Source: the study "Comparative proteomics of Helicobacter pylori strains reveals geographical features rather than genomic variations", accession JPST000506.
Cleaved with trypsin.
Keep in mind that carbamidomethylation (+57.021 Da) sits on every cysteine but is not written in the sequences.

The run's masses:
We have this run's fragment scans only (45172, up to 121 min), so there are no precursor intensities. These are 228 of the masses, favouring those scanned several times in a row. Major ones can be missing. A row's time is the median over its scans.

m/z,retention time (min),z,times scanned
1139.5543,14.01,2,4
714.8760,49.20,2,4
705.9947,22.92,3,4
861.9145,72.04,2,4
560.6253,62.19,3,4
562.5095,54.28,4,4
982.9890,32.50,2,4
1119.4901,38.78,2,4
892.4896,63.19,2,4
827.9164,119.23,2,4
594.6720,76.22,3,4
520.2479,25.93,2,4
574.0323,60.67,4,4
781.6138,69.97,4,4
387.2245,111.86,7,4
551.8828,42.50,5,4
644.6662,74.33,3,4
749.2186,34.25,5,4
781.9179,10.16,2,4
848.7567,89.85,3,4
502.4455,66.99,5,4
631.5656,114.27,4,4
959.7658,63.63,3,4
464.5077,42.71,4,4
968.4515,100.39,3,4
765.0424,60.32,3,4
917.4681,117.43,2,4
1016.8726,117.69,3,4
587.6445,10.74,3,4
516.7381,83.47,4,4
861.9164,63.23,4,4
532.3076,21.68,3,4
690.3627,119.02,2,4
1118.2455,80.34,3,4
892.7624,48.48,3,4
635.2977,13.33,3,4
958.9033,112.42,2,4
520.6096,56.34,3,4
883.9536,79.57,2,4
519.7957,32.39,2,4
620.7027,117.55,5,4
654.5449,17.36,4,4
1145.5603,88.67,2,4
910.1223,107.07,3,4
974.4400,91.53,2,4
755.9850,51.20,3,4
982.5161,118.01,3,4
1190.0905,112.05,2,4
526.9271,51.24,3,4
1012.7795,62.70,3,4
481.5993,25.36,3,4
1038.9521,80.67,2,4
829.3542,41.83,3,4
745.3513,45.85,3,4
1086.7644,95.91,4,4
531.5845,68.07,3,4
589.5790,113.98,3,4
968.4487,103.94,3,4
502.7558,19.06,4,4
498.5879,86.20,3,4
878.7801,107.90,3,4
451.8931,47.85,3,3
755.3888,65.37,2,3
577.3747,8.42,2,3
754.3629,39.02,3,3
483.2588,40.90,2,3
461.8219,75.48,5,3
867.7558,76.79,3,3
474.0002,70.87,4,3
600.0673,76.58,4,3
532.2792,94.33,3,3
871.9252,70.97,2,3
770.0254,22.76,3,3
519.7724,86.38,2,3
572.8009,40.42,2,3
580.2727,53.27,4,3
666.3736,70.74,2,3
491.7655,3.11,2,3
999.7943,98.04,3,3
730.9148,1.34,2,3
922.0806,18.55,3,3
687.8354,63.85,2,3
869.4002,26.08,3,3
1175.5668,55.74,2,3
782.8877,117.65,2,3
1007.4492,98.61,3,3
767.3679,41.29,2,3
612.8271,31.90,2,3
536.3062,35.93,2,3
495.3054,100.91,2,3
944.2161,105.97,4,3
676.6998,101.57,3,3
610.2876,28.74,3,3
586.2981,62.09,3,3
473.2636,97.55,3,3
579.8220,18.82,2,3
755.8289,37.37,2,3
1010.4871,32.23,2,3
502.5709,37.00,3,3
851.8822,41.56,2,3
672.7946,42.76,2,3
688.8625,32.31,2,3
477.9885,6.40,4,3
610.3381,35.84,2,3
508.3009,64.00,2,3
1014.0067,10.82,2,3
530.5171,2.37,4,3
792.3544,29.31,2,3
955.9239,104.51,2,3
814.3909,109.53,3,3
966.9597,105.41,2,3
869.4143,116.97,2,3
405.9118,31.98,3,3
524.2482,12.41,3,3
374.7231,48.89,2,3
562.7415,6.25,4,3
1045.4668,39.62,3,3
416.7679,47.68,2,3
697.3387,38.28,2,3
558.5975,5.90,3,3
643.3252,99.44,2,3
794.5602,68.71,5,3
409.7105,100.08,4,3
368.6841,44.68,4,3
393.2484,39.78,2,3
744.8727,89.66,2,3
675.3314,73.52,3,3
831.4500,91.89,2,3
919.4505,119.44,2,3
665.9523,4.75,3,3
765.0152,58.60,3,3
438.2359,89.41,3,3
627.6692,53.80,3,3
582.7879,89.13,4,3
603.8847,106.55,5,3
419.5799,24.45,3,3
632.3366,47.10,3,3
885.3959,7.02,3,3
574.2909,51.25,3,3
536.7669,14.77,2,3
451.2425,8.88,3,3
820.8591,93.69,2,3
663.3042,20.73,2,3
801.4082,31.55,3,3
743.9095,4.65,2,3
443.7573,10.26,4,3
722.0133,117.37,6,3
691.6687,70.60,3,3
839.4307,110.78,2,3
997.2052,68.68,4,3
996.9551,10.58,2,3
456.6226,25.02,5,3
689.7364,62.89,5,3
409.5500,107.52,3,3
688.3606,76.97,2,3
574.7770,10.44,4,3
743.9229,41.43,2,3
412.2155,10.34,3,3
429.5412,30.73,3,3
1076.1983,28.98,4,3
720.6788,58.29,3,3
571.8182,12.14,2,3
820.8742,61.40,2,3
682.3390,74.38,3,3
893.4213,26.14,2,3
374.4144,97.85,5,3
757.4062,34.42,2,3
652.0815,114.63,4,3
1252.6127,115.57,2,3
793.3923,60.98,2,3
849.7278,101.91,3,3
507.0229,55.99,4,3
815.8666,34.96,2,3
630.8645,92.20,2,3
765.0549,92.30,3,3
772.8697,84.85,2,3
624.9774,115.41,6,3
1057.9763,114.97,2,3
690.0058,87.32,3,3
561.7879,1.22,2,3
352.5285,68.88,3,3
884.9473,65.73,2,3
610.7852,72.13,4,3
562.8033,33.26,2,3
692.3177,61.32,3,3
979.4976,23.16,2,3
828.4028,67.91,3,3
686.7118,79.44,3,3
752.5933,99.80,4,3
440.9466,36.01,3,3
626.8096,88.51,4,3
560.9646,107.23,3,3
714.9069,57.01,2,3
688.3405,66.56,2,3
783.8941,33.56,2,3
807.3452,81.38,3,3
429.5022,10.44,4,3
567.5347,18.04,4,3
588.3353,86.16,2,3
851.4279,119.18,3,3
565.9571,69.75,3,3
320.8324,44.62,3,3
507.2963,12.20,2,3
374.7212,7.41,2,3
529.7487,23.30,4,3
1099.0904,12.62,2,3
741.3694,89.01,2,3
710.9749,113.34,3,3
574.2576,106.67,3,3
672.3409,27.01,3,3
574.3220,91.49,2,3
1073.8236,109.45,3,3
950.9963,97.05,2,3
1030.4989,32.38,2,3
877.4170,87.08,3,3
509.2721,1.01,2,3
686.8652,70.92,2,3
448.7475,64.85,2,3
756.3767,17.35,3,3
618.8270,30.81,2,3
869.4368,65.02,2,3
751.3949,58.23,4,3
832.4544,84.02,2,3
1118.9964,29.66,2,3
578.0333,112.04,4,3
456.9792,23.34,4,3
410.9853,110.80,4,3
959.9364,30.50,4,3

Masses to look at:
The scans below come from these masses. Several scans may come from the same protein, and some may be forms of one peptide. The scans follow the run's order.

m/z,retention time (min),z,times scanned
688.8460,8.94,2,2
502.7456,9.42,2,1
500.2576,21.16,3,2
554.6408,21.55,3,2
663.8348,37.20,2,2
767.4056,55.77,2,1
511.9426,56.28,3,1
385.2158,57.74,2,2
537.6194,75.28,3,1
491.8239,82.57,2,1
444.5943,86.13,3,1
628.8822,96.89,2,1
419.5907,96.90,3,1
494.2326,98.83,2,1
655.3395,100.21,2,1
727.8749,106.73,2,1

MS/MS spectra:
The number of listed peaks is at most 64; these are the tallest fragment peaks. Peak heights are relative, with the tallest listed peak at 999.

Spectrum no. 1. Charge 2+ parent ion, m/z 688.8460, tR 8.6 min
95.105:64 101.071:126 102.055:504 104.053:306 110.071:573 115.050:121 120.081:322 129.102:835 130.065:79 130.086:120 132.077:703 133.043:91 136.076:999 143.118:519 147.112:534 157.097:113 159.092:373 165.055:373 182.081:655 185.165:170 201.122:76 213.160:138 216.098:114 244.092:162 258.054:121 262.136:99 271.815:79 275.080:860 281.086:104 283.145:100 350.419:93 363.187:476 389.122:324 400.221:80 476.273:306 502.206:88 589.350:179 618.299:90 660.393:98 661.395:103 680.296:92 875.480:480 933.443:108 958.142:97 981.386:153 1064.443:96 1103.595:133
Annotated peaks:
  147.112 y1
  262.136 y2
  363.187 y3
  476.273 y4
  589.350 y5
  660.393 y6
  875.480 y8
  275.080 b2
  389.122 b3
  502.206 b4
  129.102 y1-H2O
  130.086 y1-NH3
  258.054 b2-NH3
  400.221 internal LSQA
  101.071 immonium Q
  133.043 immonium C(cam)
Best candidate: NCNLSQALITDK
Probability: 99%
From: Septum site-determining protein MinD (minD, O25098)

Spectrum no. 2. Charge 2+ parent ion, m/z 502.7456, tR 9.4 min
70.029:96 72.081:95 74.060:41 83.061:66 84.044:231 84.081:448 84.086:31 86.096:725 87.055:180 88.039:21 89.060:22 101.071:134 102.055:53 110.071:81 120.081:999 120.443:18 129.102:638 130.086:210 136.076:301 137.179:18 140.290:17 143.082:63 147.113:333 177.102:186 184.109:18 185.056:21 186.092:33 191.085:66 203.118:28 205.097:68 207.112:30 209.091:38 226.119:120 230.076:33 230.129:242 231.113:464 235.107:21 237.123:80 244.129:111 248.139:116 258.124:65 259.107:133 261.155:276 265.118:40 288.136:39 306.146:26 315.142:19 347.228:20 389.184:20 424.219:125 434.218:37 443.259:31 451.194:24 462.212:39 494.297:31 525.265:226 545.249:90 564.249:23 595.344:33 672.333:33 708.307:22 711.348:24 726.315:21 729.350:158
Annotated peaks:
  147.113 y1
  261.155 y2
  424.219 y3
  525.265 y4
  672.333 y5
  729.350 y6
  129.102 y1-H2O
  130.086 y1-NH3
  244.129 y2-NH3
  711.348 y6-H2O
  258.124 b2-H2O
  259.107 b2-NH3
  315.142 b3-H2O
  462.212 b4-H2O
  564.249 b5-NH3
  101.071 a1
  248.139 a2
  177.102 internal FG-CO
  205.097 internal FG
  237.123 internal TY-CO
  265.118 internal TY
  288.136 internal GFT-H2O
  306.146 internal GFT
  74.060 immonium T
  84.044 immonium Q-NH3
  84.081 immonium K-NH3
  87.055 immonium N
  120.081 immonium F
  136.076 immonium Y
Best candidate: QFGFTYNK
Probability: 99%
From: Outer membrane protein (BB451_03790, A0AB73QQH9)
Probable second peptide in the scan: KQVSINNETFSLK [z=3] - y3 347.228, b4 443.259, y4 494.297, y5 595.344

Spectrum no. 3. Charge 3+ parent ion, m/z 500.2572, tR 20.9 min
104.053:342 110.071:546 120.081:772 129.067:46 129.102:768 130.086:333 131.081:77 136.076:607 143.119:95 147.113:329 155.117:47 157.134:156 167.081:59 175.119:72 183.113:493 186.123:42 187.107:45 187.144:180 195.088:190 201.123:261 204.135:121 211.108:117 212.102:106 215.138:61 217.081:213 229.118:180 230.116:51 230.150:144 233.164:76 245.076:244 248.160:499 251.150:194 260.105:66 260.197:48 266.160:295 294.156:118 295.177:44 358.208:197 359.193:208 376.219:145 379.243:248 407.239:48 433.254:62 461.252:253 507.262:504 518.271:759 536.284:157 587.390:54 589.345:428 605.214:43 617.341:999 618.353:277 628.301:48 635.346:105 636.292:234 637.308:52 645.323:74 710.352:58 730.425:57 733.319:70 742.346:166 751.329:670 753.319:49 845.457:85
Annotated peaks:
  147.113 y1
  248.160 y2
  376.219 y3
  507.262 y4
  751.329 y6
  229.118 b2
  536.284 b5
  635.346 b6
  129.102 y1-H2O
  130.086 y1-NH3
  230.150 y2-H2O
  358.208 y3-H2O
  359.193 y3-NH3
  733.319 y6-H2O
  211.108 b2-H2O
  461.252 b4-H2O
  518.271 b5-H2O
  617.341 b6-H2O
  730.425 b7-H2O
  845.457 b8-H2O
  201.123 a2
  195.088 internal HG
  212.102 internal QT-H2O
  217.081 internal DE-CO
  230.116 internal QT
  245.076 internal DE
  251.150 internal IH
  260.105 internal MQ
  294.156 internal HGV
  407.239 internal VIHG
  104.053 immonium M
  110.071 immonium H
Best candidate: EVIHGVIDEMQTK
Probability: 99%
From: a variant or close relative of Outer membrane protein (BB451_03790, A0AB73QQH9)

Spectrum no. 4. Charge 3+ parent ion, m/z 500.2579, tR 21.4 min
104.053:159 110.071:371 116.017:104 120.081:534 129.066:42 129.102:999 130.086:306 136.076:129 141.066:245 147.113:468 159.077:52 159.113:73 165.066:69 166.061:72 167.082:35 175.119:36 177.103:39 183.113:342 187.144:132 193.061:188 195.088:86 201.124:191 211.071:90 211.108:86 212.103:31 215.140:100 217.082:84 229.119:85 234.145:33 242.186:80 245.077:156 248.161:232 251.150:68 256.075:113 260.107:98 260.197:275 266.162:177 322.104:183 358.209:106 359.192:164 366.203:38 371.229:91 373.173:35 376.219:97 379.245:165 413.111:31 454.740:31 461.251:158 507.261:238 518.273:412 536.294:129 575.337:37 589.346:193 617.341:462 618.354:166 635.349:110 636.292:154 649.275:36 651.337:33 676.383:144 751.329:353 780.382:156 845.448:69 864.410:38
The same precursor as scan 3. The peaks in common include that scan's b2, b6, y1, y2, y3, y4 and y6.
Annotated peaks:
  147.113 y1
  248.161 y2
  376.219 y3
  507.261 y4
  751.329 y6
  864.410 y7
  229.119 b2
  635.349 b6
  129.102 y1-H2O
  130.086 y1-NH3
  358.209 y3-H2O
  359.192 y3-NH3
  211.108 b2-H2O
  461.251 b4-H2O
  518.273 b5-H2O
  617.341 b6-H2O
  845.448 b8-H2O
  201.124 a2
  195.088 internal HG
  217.082 internal DE-CO
  245.077 internal DE
  251.150 internal IH
  260.107 internal MQ
  104.053 immonium M
  110.071 immonium H
Best candidate: EVIHGVIDEMQTK
Probability: 99%
From: a variant or close relative of Outer membrane protein (BB451_03790, A0AB73QQH9)

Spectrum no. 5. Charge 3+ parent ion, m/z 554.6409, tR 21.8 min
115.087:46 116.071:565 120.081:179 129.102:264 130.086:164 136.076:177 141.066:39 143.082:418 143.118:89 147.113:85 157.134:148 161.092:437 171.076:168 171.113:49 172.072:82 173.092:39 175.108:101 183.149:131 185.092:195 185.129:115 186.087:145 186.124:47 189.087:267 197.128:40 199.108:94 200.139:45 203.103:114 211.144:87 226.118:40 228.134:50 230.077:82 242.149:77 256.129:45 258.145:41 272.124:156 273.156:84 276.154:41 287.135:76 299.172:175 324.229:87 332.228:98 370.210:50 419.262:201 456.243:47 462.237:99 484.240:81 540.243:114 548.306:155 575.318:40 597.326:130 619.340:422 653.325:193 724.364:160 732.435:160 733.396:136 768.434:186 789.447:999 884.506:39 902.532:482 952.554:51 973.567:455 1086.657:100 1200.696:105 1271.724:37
Annotated peaks:
  147.113 y1
  332.228 y3
  419.262 y4
  548.306 y5
  619.340 y6
  789.447 y8
  902.532 y9
  973.567 y10
  1086.657 y11
  1200.696 y12
  1271.724 y13
  189.087 b2
  129.102 y1-H2O
  130.086 y1-NH3
  171.076 b2-H2O
  272.124 b3-H2O
  161.092 a2
  143.118 internal IG-CO
  157.134 internal LA-CO
  171.113 internal IG
  173.092 internal TA
  175.108 internal TT-CO
  185.092 internal TT-H2O
  185.129 internal LA
  186.087 internal AN
  186.124 internal GK
  200.139 internal NL-CO
  203.103 internal TT
  228.134 internal NL
  242.149 internal AIG
  273.156 internal SGK
  287.135 internal TAN
  299.172 internal ANL
  370.210 internal ANLA
Best candidate: STTTANLAIGLAESGKK
Probability: 99%
From: Septum site-determining protein MinD (minD, O25098)

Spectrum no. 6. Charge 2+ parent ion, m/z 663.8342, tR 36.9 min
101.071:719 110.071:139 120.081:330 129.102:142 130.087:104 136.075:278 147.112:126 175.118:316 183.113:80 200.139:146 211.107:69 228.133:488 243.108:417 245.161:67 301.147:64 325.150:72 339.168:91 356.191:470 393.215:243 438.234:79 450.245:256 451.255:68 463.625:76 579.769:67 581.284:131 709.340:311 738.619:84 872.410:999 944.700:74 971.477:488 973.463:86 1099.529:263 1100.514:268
Annotated peaks:
  175.118 y1
  450.245 y4
  581.284 y5
  709.340 y6
  872.410 y7
  971.477 y8
  1099.529 y9
  228.133 b2
  356.191 b3
  211.107 b2-NH3
  339.168 b3-NH3
  438.234 b4-NH3
  200.139 a2
  243.108 internal NQ
  101.071 immonium Q
  120.081 immonium F
  136.075 immonium Y
Best candidate: INQVYQMGFAR
Probability: 99%
From: a variant or close relative of Outer membrane protein (BB451_03790, A0AB73QQH9)

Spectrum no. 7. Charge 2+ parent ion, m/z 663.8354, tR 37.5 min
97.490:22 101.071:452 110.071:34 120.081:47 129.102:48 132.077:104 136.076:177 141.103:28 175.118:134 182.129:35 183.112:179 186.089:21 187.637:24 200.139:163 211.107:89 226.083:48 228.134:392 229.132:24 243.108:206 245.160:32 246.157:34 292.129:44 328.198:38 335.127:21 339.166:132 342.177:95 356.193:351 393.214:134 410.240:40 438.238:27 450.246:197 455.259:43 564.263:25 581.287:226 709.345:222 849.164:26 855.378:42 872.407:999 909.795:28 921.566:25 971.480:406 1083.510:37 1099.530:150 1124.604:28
The same precursor as scan 6. The peaks in common include scan 6's b3, y1, y4, y5, y6, y7, y8 and y9.
Annotated peaks:
  175.118 y1
  246.157 y2
  450.246 y4
  581.287 y5
  709.345 y6
  872.407 y7
  971.480 y8
  1099.530 y9
  228.134 b2
  356.193 b3
  455.259 b4
  229.132 y2-NH3
  564.263 y5-NH3
  855.378 y7-NH3
  211.107 b2-NH3
  339.166 b3-NH3
  438.238 b4-NH3
  200.139 a2
  328.198 a3
  243.108 internal NQ
  292.129 internal YQ
  342.177 internal NQV
  101.071 immonium Q
  120.081 immonium F
  136.076 immonium Y
Best candidate: INQVYQMGFAR
Probability: 99%
From: a variant or close relative of Outer membrane protein (BB451_03790, A0AB73QQH9)

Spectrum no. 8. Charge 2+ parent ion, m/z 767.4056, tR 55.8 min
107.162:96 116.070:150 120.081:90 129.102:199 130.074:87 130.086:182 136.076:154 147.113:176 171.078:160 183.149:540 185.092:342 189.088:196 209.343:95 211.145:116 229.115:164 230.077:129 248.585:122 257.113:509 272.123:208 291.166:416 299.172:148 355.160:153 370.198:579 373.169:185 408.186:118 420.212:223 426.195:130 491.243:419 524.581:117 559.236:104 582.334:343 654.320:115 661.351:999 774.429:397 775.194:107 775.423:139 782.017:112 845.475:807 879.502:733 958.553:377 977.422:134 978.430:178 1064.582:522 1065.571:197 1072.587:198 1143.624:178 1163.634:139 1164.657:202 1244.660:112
Against scan 5, the neutral mass is about 128.10 Da lighter. Shared peaks include scan 5's b2 and y1. Shifted by that mass: scan 5's y4 to 291.166 (y3 here), y5 to 420.212 (y4 here), y6 to 491.243 (y5 here), y8 to 661.351 (y7 here), y9 to 774.429 (y8 here).
Annotated peaks:
  147.113 y1
  291.166 y3
  420.212 y4
  491.243 y5
  661.351 y7
  774.429 y8
  845.475 y9
  958.553 y10
  1072.587 y11
  1143.624 y12
  1244.660 y13
  189.088 b2
  129.102 y1-H2O
  130.086 y1-NH3
  171.078 b2-H2O
  272.123 b3-H2O
  373.169 b4-H2O
  559.236 b6-NH3
  299.172 internal ANL
Best candidate: STTTANLAIGLAESGK
Probability: 90%
From: Septum site-determining protein MinD (minD, O25098)

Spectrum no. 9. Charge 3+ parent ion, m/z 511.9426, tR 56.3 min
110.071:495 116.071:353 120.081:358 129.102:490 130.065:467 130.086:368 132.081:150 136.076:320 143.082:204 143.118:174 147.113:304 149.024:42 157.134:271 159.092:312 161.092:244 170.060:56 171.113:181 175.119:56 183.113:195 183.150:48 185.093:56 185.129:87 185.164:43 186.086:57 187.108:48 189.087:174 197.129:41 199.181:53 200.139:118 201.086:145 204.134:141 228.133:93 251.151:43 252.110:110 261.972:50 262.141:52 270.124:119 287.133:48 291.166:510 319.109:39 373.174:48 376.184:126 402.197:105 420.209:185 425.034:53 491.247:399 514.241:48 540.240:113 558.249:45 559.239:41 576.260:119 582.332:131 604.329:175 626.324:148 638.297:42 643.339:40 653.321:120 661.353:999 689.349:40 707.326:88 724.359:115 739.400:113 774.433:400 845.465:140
Same neutral mass as scan 8, in a different charge state. Shared peaks include scan 8's b2, y1, y3, y4, y5, y7, y8 and y9.
Annotated peaks:
  147.113 y1
  204.134 y2
  291.166 y3
  420.209 y4
  491.247 y5
  604.329 y6
  661.353 y7
  774.433 y8
  845.465 y9
  189.087 b2
  576.260 b6
  689.349 b7
  129.102 y1-H2O
  130.086 y1-NH3
  187.108 y2-NH3
  402.197 y4-H2O
  643.339 y7-H2O
  373.174 b4-H2O
  558.249 b6-H2O
  559.239 b6-NH3
  161.092 a2
  262.141 a3
  143.118 internal IG-CO
  157.134 internal LA-CO
  171.113 internal IG
  185.129 internal LA
  186.086 internal AN
  200.139 internal NL-CO
  201.086 internal AE
  228.133 internal NL
  287.133 internal TAN
Best candidate: STTTANLAIGLAESGK
Probability: 99%
From: Septum site-determining protein MinD (minD, O25098)

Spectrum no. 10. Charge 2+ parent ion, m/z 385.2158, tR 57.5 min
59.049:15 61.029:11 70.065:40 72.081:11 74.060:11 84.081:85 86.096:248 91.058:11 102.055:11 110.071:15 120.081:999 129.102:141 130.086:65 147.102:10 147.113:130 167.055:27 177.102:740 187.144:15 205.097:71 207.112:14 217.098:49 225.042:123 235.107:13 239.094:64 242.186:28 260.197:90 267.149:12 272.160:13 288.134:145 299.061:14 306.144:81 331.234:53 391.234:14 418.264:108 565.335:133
Annotated peaks:
  147.113 y1
  260.197 y2
  331.234 y3
  418.264 y4
  565.335 y5
  205.097 b2
  129.102 y1-H2O
  130.086 y1-NH3
  242.186 y2-H2O
  177.102 a2
  207.112 internal FS-CO
  217.098 internal FS-H2O
  235.107 internal FS
  272.160 internal SAL
  288.134 internal FSA-H2O
  306.144 internal FSA
  84.081 immonium K-NH3
  86.096 immonium L/I
  120.081 immonium F
Best candidate: GFFSALK
Probability: 99%
From: Septum site-determining protein MinD (minD, O25098)

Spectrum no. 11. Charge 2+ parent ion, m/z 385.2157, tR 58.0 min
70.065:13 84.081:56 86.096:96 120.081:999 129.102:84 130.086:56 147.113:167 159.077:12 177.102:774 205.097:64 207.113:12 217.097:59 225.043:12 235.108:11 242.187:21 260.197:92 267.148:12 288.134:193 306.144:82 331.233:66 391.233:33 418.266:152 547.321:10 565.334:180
Same precursor as scan 10. Recurring here: scan 10's b2, y1, y2, y3, y4 and y5.
Annotated peaks:
  147.113 y1
  260.197 y2
  331.233 y3
  418.266 y4
  565.334 y5
  205.097 b2
  129.102 y1-H2O
  130.086 y1-NH3
  242.187 y2-H2O
  547.321 y5-H2O
  177.102 a2
  159.077 internal SA
  207.113 internal FS-CO
  217.097 internal FS-H2O
  235.108 internal FS
  288.134 internal FSA-H2O
  306.144 internal FSA
  84.081 immonium K-NH3
  86.096 immonium L/I
  120.081 immonium F
Best candidate: GFFSALK
Probability: 99%
From: Septum site-determining protein MinD (minD, O25098)

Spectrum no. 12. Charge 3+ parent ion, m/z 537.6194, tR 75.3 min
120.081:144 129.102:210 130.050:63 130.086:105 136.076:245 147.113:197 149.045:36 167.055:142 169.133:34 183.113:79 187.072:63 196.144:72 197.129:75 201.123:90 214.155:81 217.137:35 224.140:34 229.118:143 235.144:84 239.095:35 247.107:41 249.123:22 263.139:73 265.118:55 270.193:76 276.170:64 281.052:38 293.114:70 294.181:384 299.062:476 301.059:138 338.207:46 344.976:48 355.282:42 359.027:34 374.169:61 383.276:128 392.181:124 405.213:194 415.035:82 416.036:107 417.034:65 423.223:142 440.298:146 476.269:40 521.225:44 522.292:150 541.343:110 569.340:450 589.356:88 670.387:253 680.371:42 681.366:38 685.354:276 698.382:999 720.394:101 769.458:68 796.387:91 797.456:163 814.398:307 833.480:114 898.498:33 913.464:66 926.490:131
Annotated peaks:
  147.113 y1
  294.181 y2
  423.223 y3
  522.292 y4
  685.354 y5
  814.398 y6
  913.464 y7
  270.193 b2
  383.276 b3
  440.298 b4
  569.340 b5
  698.382 b6
  797.456 b7
  926.490 b8
  129.102 y1-H2O
  130.086 y1-NH3
  405.213 y3-H2O
  796.387 y6-H2O
  276.170 b5-H2O 2+
  680.371 b6-H2O
  355.282 a3
  541.343 a5
  670.387 a6
  769.458 a7
  898.498 a8
  187.072 internal GE
  201.123 internal EV-CO
  229.118 internal EV
  235.144 internal YV-CO
  263.139 internal YV
  265.118 internal EY-CO
  293.114 internal EY
  374.169 internal VEY-H2O
  392.181 internal VEY
  521.225 internal EVEY
  120.081 immonium F
  136.076 immonium Y
Best candidate: RILGEEVEYVEFK
Probability: 99%
From: Septum site-determining protein MinD (minD, O25098)

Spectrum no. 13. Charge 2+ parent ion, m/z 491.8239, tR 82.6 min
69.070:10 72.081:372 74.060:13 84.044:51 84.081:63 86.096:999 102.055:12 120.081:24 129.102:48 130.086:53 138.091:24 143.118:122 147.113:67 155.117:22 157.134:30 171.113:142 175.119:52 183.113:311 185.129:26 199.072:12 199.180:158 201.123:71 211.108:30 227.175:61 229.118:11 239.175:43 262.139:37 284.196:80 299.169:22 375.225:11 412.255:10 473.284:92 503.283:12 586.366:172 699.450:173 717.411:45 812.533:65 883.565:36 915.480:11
Annotated peaks:
  175.119 y1
  473.284 y4
  586.366 y5
  699.450 y6
  812.533 y7
  883.565 y8
  171.113 b2
  284.196 b3
  143.118 a2
  157.134 internal AI-CO
  185.129 internal AI
  199.180 internal IL-CO
  227.175 internal IL
  299.169 internal INA
  412.255 internal LINA
  72.081 immonium V
  86.096 immonium L/I
Best candidate: VAILINALR
Probability: 99%
From: Septum site-determining protein MinD (minD, O25098)

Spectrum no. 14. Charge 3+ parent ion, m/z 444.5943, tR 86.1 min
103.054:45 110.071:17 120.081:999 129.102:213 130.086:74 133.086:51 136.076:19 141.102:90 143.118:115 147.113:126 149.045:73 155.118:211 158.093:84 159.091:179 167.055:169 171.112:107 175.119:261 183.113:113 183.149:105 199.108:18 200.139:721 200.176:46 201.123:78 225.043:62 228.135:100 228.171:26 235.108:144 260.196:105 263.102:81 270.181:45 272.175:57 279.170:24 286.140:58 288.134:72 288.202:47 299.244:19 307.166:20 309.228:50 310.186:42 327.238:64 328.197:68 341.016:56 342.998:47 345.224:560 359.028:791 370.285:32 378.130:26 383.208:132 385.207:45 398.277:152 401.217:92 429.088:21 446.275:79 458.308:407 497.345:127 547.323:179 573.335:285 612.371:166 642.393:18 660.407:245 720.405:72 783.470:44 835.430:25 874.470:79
Annotated peaks:
  175.119 y1
  288.202 y2
  345.224 y3
  458.308 y4
  573.335 y5
  720.405 y6
  835.430 y7
  228.171 b2
  327.238 b3
  398.277 b4
  497.345 b5
  612.371 b6
  874.470 b8
  158.093 y1-NH3
  328.197 y3-NH3
  309.228 b3-H2O
  155.118 b3-H2O 2+
  200.176 a2
  299.244 a3
  143.118 internal VA-CO
  171.112 internal VA
  235.108 internal DF-CO
  263.102 internal DF
  270.181 internal VVA
  286.140 internal AVD
  378.130 internal DFD
  385.207 internal VAVD
  120.081 immonium F
Best candidate: KVVAVDFDIGLR
Probability: 99%
From: Septum site-determining protein MinD (minD, O25098)

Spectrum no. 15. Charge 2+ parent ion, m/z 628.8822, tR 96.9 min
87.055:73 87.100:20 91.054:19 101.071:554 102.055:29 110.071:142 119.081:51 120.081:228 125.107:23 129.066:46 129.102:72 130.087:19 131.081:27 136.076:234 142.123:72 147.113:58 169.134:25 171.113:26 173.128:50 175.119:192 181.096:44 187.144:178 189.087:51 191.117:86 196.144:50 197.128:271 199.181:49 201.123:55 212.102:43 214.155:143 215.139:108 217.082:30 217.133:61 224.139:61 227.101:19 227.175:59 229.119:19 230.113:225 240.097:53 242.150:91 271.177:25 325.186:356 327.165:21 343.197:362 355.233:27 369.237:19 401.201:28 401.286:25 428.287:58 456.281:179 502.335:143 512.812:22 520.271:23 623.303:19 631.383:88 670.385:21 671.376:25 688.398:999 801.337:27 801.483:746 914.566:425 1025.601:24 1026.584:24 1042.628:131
Annotated peaks:
  175.119 y1
  401.286 y3
  502.335 y4
  631.383 y5
  688.398 y6
  801.483 y7
  914.566 y8
  1042.628 y9
  215.139 b2
  343.197 b3
  456.281 b4
  271.177 y2-NH3
  670.385 y6-H2O
  671.376 y6-NH3
  1025.601 y9-NH3
  512.812 y9-H2O 2+
  197.128 b2-H2O
  325.186 b3-H2O
  187.144 a2
  428.287 a4
  171.113 internal IG
  199.181 internal LI-CO
  212.102 internal TQ-H2O
  214.155 internal QL-CO
  227.175 internal LI
  230.113 internal TQ
  242.150 internal QL
  355.233 internal QLI
  401.201 internal IGET
  101.071 immonium Q
  102.055 immonium E
Best candidate: LTQLIGETLIR
Probability: 65%
Other candidates: LTQLIGETLLR 35%
Leucine and isoleucine cannot be told apart here.
From: Outer membrane protein (BB451_03790, A0AB73QQH9)

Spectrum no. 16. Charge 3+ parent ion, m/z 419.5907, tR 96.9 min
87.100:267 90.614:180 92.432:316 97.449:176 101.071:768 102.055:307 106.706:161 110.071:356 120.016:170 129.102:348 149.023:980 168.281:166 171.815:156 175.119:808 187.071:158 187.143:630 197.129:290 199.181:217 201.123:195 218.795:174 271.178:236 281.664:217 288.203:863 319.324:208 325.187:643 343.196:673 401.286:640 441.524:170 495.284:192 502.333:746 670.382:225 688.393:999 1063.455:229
Annotated peaks:
  175.119 y1
  288.203 y2
  401.286 y3
  502.333 y4
  688.393 y6
  343.196 b3
  271.178 y2-NH3
  670.382 y6-H2O
  197.129 b2-H2O
  325.187 b3-H2O
  187.143 a2
  187.071 internal GE
  101.071 immonium Q
  102.055 immonium E
Best candidate: LTQLIGETLIR
Probability: 65%
Other candidates: LTQLIGETLLR 35%
Leucine and isoleucine cannot be told apart here.
From: Outer membrane protein (BB451_03790, A0AB73QQH9)

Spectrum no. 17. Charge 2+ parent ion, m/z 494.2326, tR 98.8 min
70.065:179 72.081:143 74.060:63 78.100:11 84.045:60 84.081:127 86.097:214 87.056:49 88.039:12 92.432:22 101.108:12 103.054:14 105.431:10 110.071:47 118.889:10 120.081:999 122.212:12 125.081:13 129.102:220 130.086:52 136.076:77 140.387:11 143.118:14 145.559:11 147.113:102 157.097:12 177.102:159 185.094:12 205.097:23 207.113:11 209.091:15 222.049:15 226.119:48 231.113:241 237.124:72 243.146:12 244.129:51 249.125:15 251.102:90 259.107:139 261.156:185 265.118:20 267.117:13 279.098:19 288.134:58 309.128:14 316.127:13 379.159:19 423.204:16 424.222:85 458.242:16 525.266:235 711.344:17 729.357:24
Compared with scan 2, this peptide measures about 17.03 Da lighter. Shared peaks include that scan's y1, y2, y3, y4 and y6.
Annotated peaks:
  147.113 y1
  261.156 y2
  424.222 y3
  525.266 y4
  729.357 y6
  259.107 b2
  316.127 b3
  129.102 y1-H2O
  130.086 y1-NH3
  243.146 y2-H2O
  244.129 y2-NH3
  711.344 y6-H2O
  84.045 a1
  231.113 a2
  288.134 a3
  177.102 internal FG-CO
  205.097 internal FG
  237.124 internal TY-CO
  249.125 internal FT
  265.118 internal TY
  379.159 internal TYN
  74.060 immonium T
  84.081 immonium K-NH3
  87.056 immonium N
  101.108 immonium K
  120.081 immonium F
  136.076 immonium Y
Best candidate: (-17.03)-QFGFTYNK
Probability: 99%
From: Outer membrane protein (BB451_03790, A0AB73QQH9)

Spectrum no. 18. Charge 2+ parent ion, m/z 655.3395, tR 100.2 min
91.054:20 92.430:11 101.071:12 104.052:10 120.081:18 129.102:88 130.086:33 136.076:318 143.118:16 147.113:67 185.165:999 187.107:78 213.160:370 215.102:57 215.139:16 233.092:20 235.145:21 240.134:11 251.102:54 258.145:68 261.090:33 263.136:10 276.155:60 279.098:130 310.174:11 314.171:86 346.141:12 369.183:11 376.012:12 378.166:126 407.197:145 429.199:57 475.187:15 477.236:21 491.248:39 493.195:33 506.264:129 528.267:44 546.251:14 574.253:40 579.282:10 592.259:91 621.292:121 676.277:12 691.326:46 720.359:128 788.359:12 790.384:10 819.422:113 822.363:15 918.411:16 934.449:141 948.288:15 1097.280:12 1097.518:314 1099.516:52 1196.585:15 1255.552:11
Annotated peaks:
  147.113 y1
  276.155 y2
  407.197 y3
  506.264 y4
  621.292 y5
  720.359 y6
  819.422 y7
  934.449 y8
  1097.518 y9
  1196.585 y10
  213.160 b2
  491.248 b4
  129.102 y1-H2O
  130.086 y1-NH3
  258.145 y2-H2O
  185.165 a2
  187.107 internal DV-CO
  215.102 internal DV
  251.102 internal YD-CO
  261.090 internal ME
  279.098 internal YD
  314.171 internal DVV
  346.141 internal DVM
  378.166 internal VYD
  429.199 internal DVVD
  475.187 internal DVME
  477.236 internal VYDV
  104.052 immonium M
  136.076 immonium Y
Best candidate: IVYDVVDVMEK
Probability: 99%
From: Septum site-determining protein MinD (minD, O25098)

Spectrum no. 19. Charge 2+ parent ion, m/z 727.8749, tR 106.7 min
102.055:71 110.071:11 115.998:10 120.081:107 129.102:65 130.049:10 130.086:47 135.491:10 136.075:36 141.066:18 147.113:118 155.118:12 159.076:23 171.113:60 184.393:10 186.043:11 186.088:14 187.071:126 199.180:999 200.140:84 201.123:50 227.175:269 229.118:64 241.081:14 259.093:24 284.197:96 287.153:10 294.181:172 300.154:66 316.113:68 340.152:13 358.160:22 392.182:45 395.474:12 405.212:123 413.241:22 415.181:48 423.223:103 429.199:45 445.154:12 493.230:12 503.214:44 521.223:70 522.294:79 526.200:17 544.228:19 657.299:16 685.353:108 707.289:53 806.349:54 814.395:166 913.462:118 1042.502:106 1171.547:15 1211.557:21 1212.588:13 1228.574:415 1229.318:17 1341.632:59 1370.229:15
Compared with scan 12, the neutral mass is about 156.10 Da lighter. Shared peaks include that scan's y1, y2, y3, y4, y5, y6 and y7. Shifted by that mass: scan 12's b3 to 227.175 (b2 here), b4 to 284.197 (b3 here), b5 to 413.241 (b4 here).
Annotated peaks:
  147.113 y1
  294.181 y2
  423.223 y3
  522.294 y4
  685.353 y5
  814.395 y6
  913.462 y7
  1042.502 y8
  1171.547 y9
  1228.574 y10
  227.175 b2
  284.197 b3
  413.241 b4
  129.102 y1-H2O
  130.086 y1-NH3
  405.212 y3-H2O
  1211.557 y10-NH3
  199.180 a2
  159.076 internal GE-CO
  171.113 internal LG
  187.071 internal GE
  201.123 internal EV-CO
  229.118 internal EV
  241.081 internal EE-H2O
  259.093 internal EE
  300.154 internal LGE
  316.113 internal GEE
  340.152 internal EEV-H2O
  358.160 internal EEV
  392.182 internal VEY
  415.181 internal GEEV
  429.199 internal LGEE
  521.223 internal EVEY
  102.055 immonium E
  120.081 immonium F
  136.075 immonium Y
Best candidate: ILGEEVEYVEFK
Probability: 99%
From: Septum site-determining protein MinD (minD, O25098)

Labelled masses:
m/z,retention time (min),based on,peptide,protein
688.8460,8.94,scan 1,NCNLSQALITDK,minD
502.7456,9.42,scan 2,QFGFTYNK,Outer membrane protein (A0AB73QQH9)
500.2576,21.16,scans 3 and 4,EVIHGVIDEMQTK,a variant or close relative of Outer membrane protein (A0AB73QQH9)
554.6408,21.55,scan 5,STTTANLAIGLAESGKK,minD
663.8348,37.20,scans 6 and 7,INQVYQMGFAR,a variant or close relative of Outer membrane protein (A0AB73QQH9)
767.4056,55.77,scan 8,STTTANLAIGLAESGK,minD
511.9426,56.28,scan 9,STTTANLAIGLAESGK,minD
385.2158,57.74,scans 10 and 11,GFFSALK,minD
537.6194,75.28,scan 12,RILGEEVEYVEFK,minD
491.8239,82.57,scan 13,VAILINALR,minD
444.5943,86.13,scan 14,KVVAVDFDIGLR,minD
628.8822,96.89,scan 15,LTQLIGETLIR (I or L uncertain),Outer membrane protein (A0AB73QQH9)
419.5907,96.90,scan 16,LTQLIGETLIR (I or L uncertain),Outer membrane protein (A0AB73QQH9)
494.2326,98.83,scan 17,(-17.03)-QFGFTYNK,Outer membrane protein (A0AB73QQH9)
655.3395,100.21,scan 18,IVYDVVDVMEK,minD
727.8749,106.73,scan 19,ILGEEVEYVEFK,minD

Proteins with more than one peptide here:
- Scans 1, 5, 8, 9, 10, 11, 12, 13, 14, 18 and 19: 9 peptides of Septum site-determining protein MinD (minD, O25098). These scans cover residues 17-44, 56-78, 102-110, 242-254 and 258-264 of its 268 residues.
- Scans 2, 3, 4, 6, 7, 15, 16 and 17: 4 peptides of Outer membrane protein (BB451_03790, A0AB73QQH9) or of its close relatives.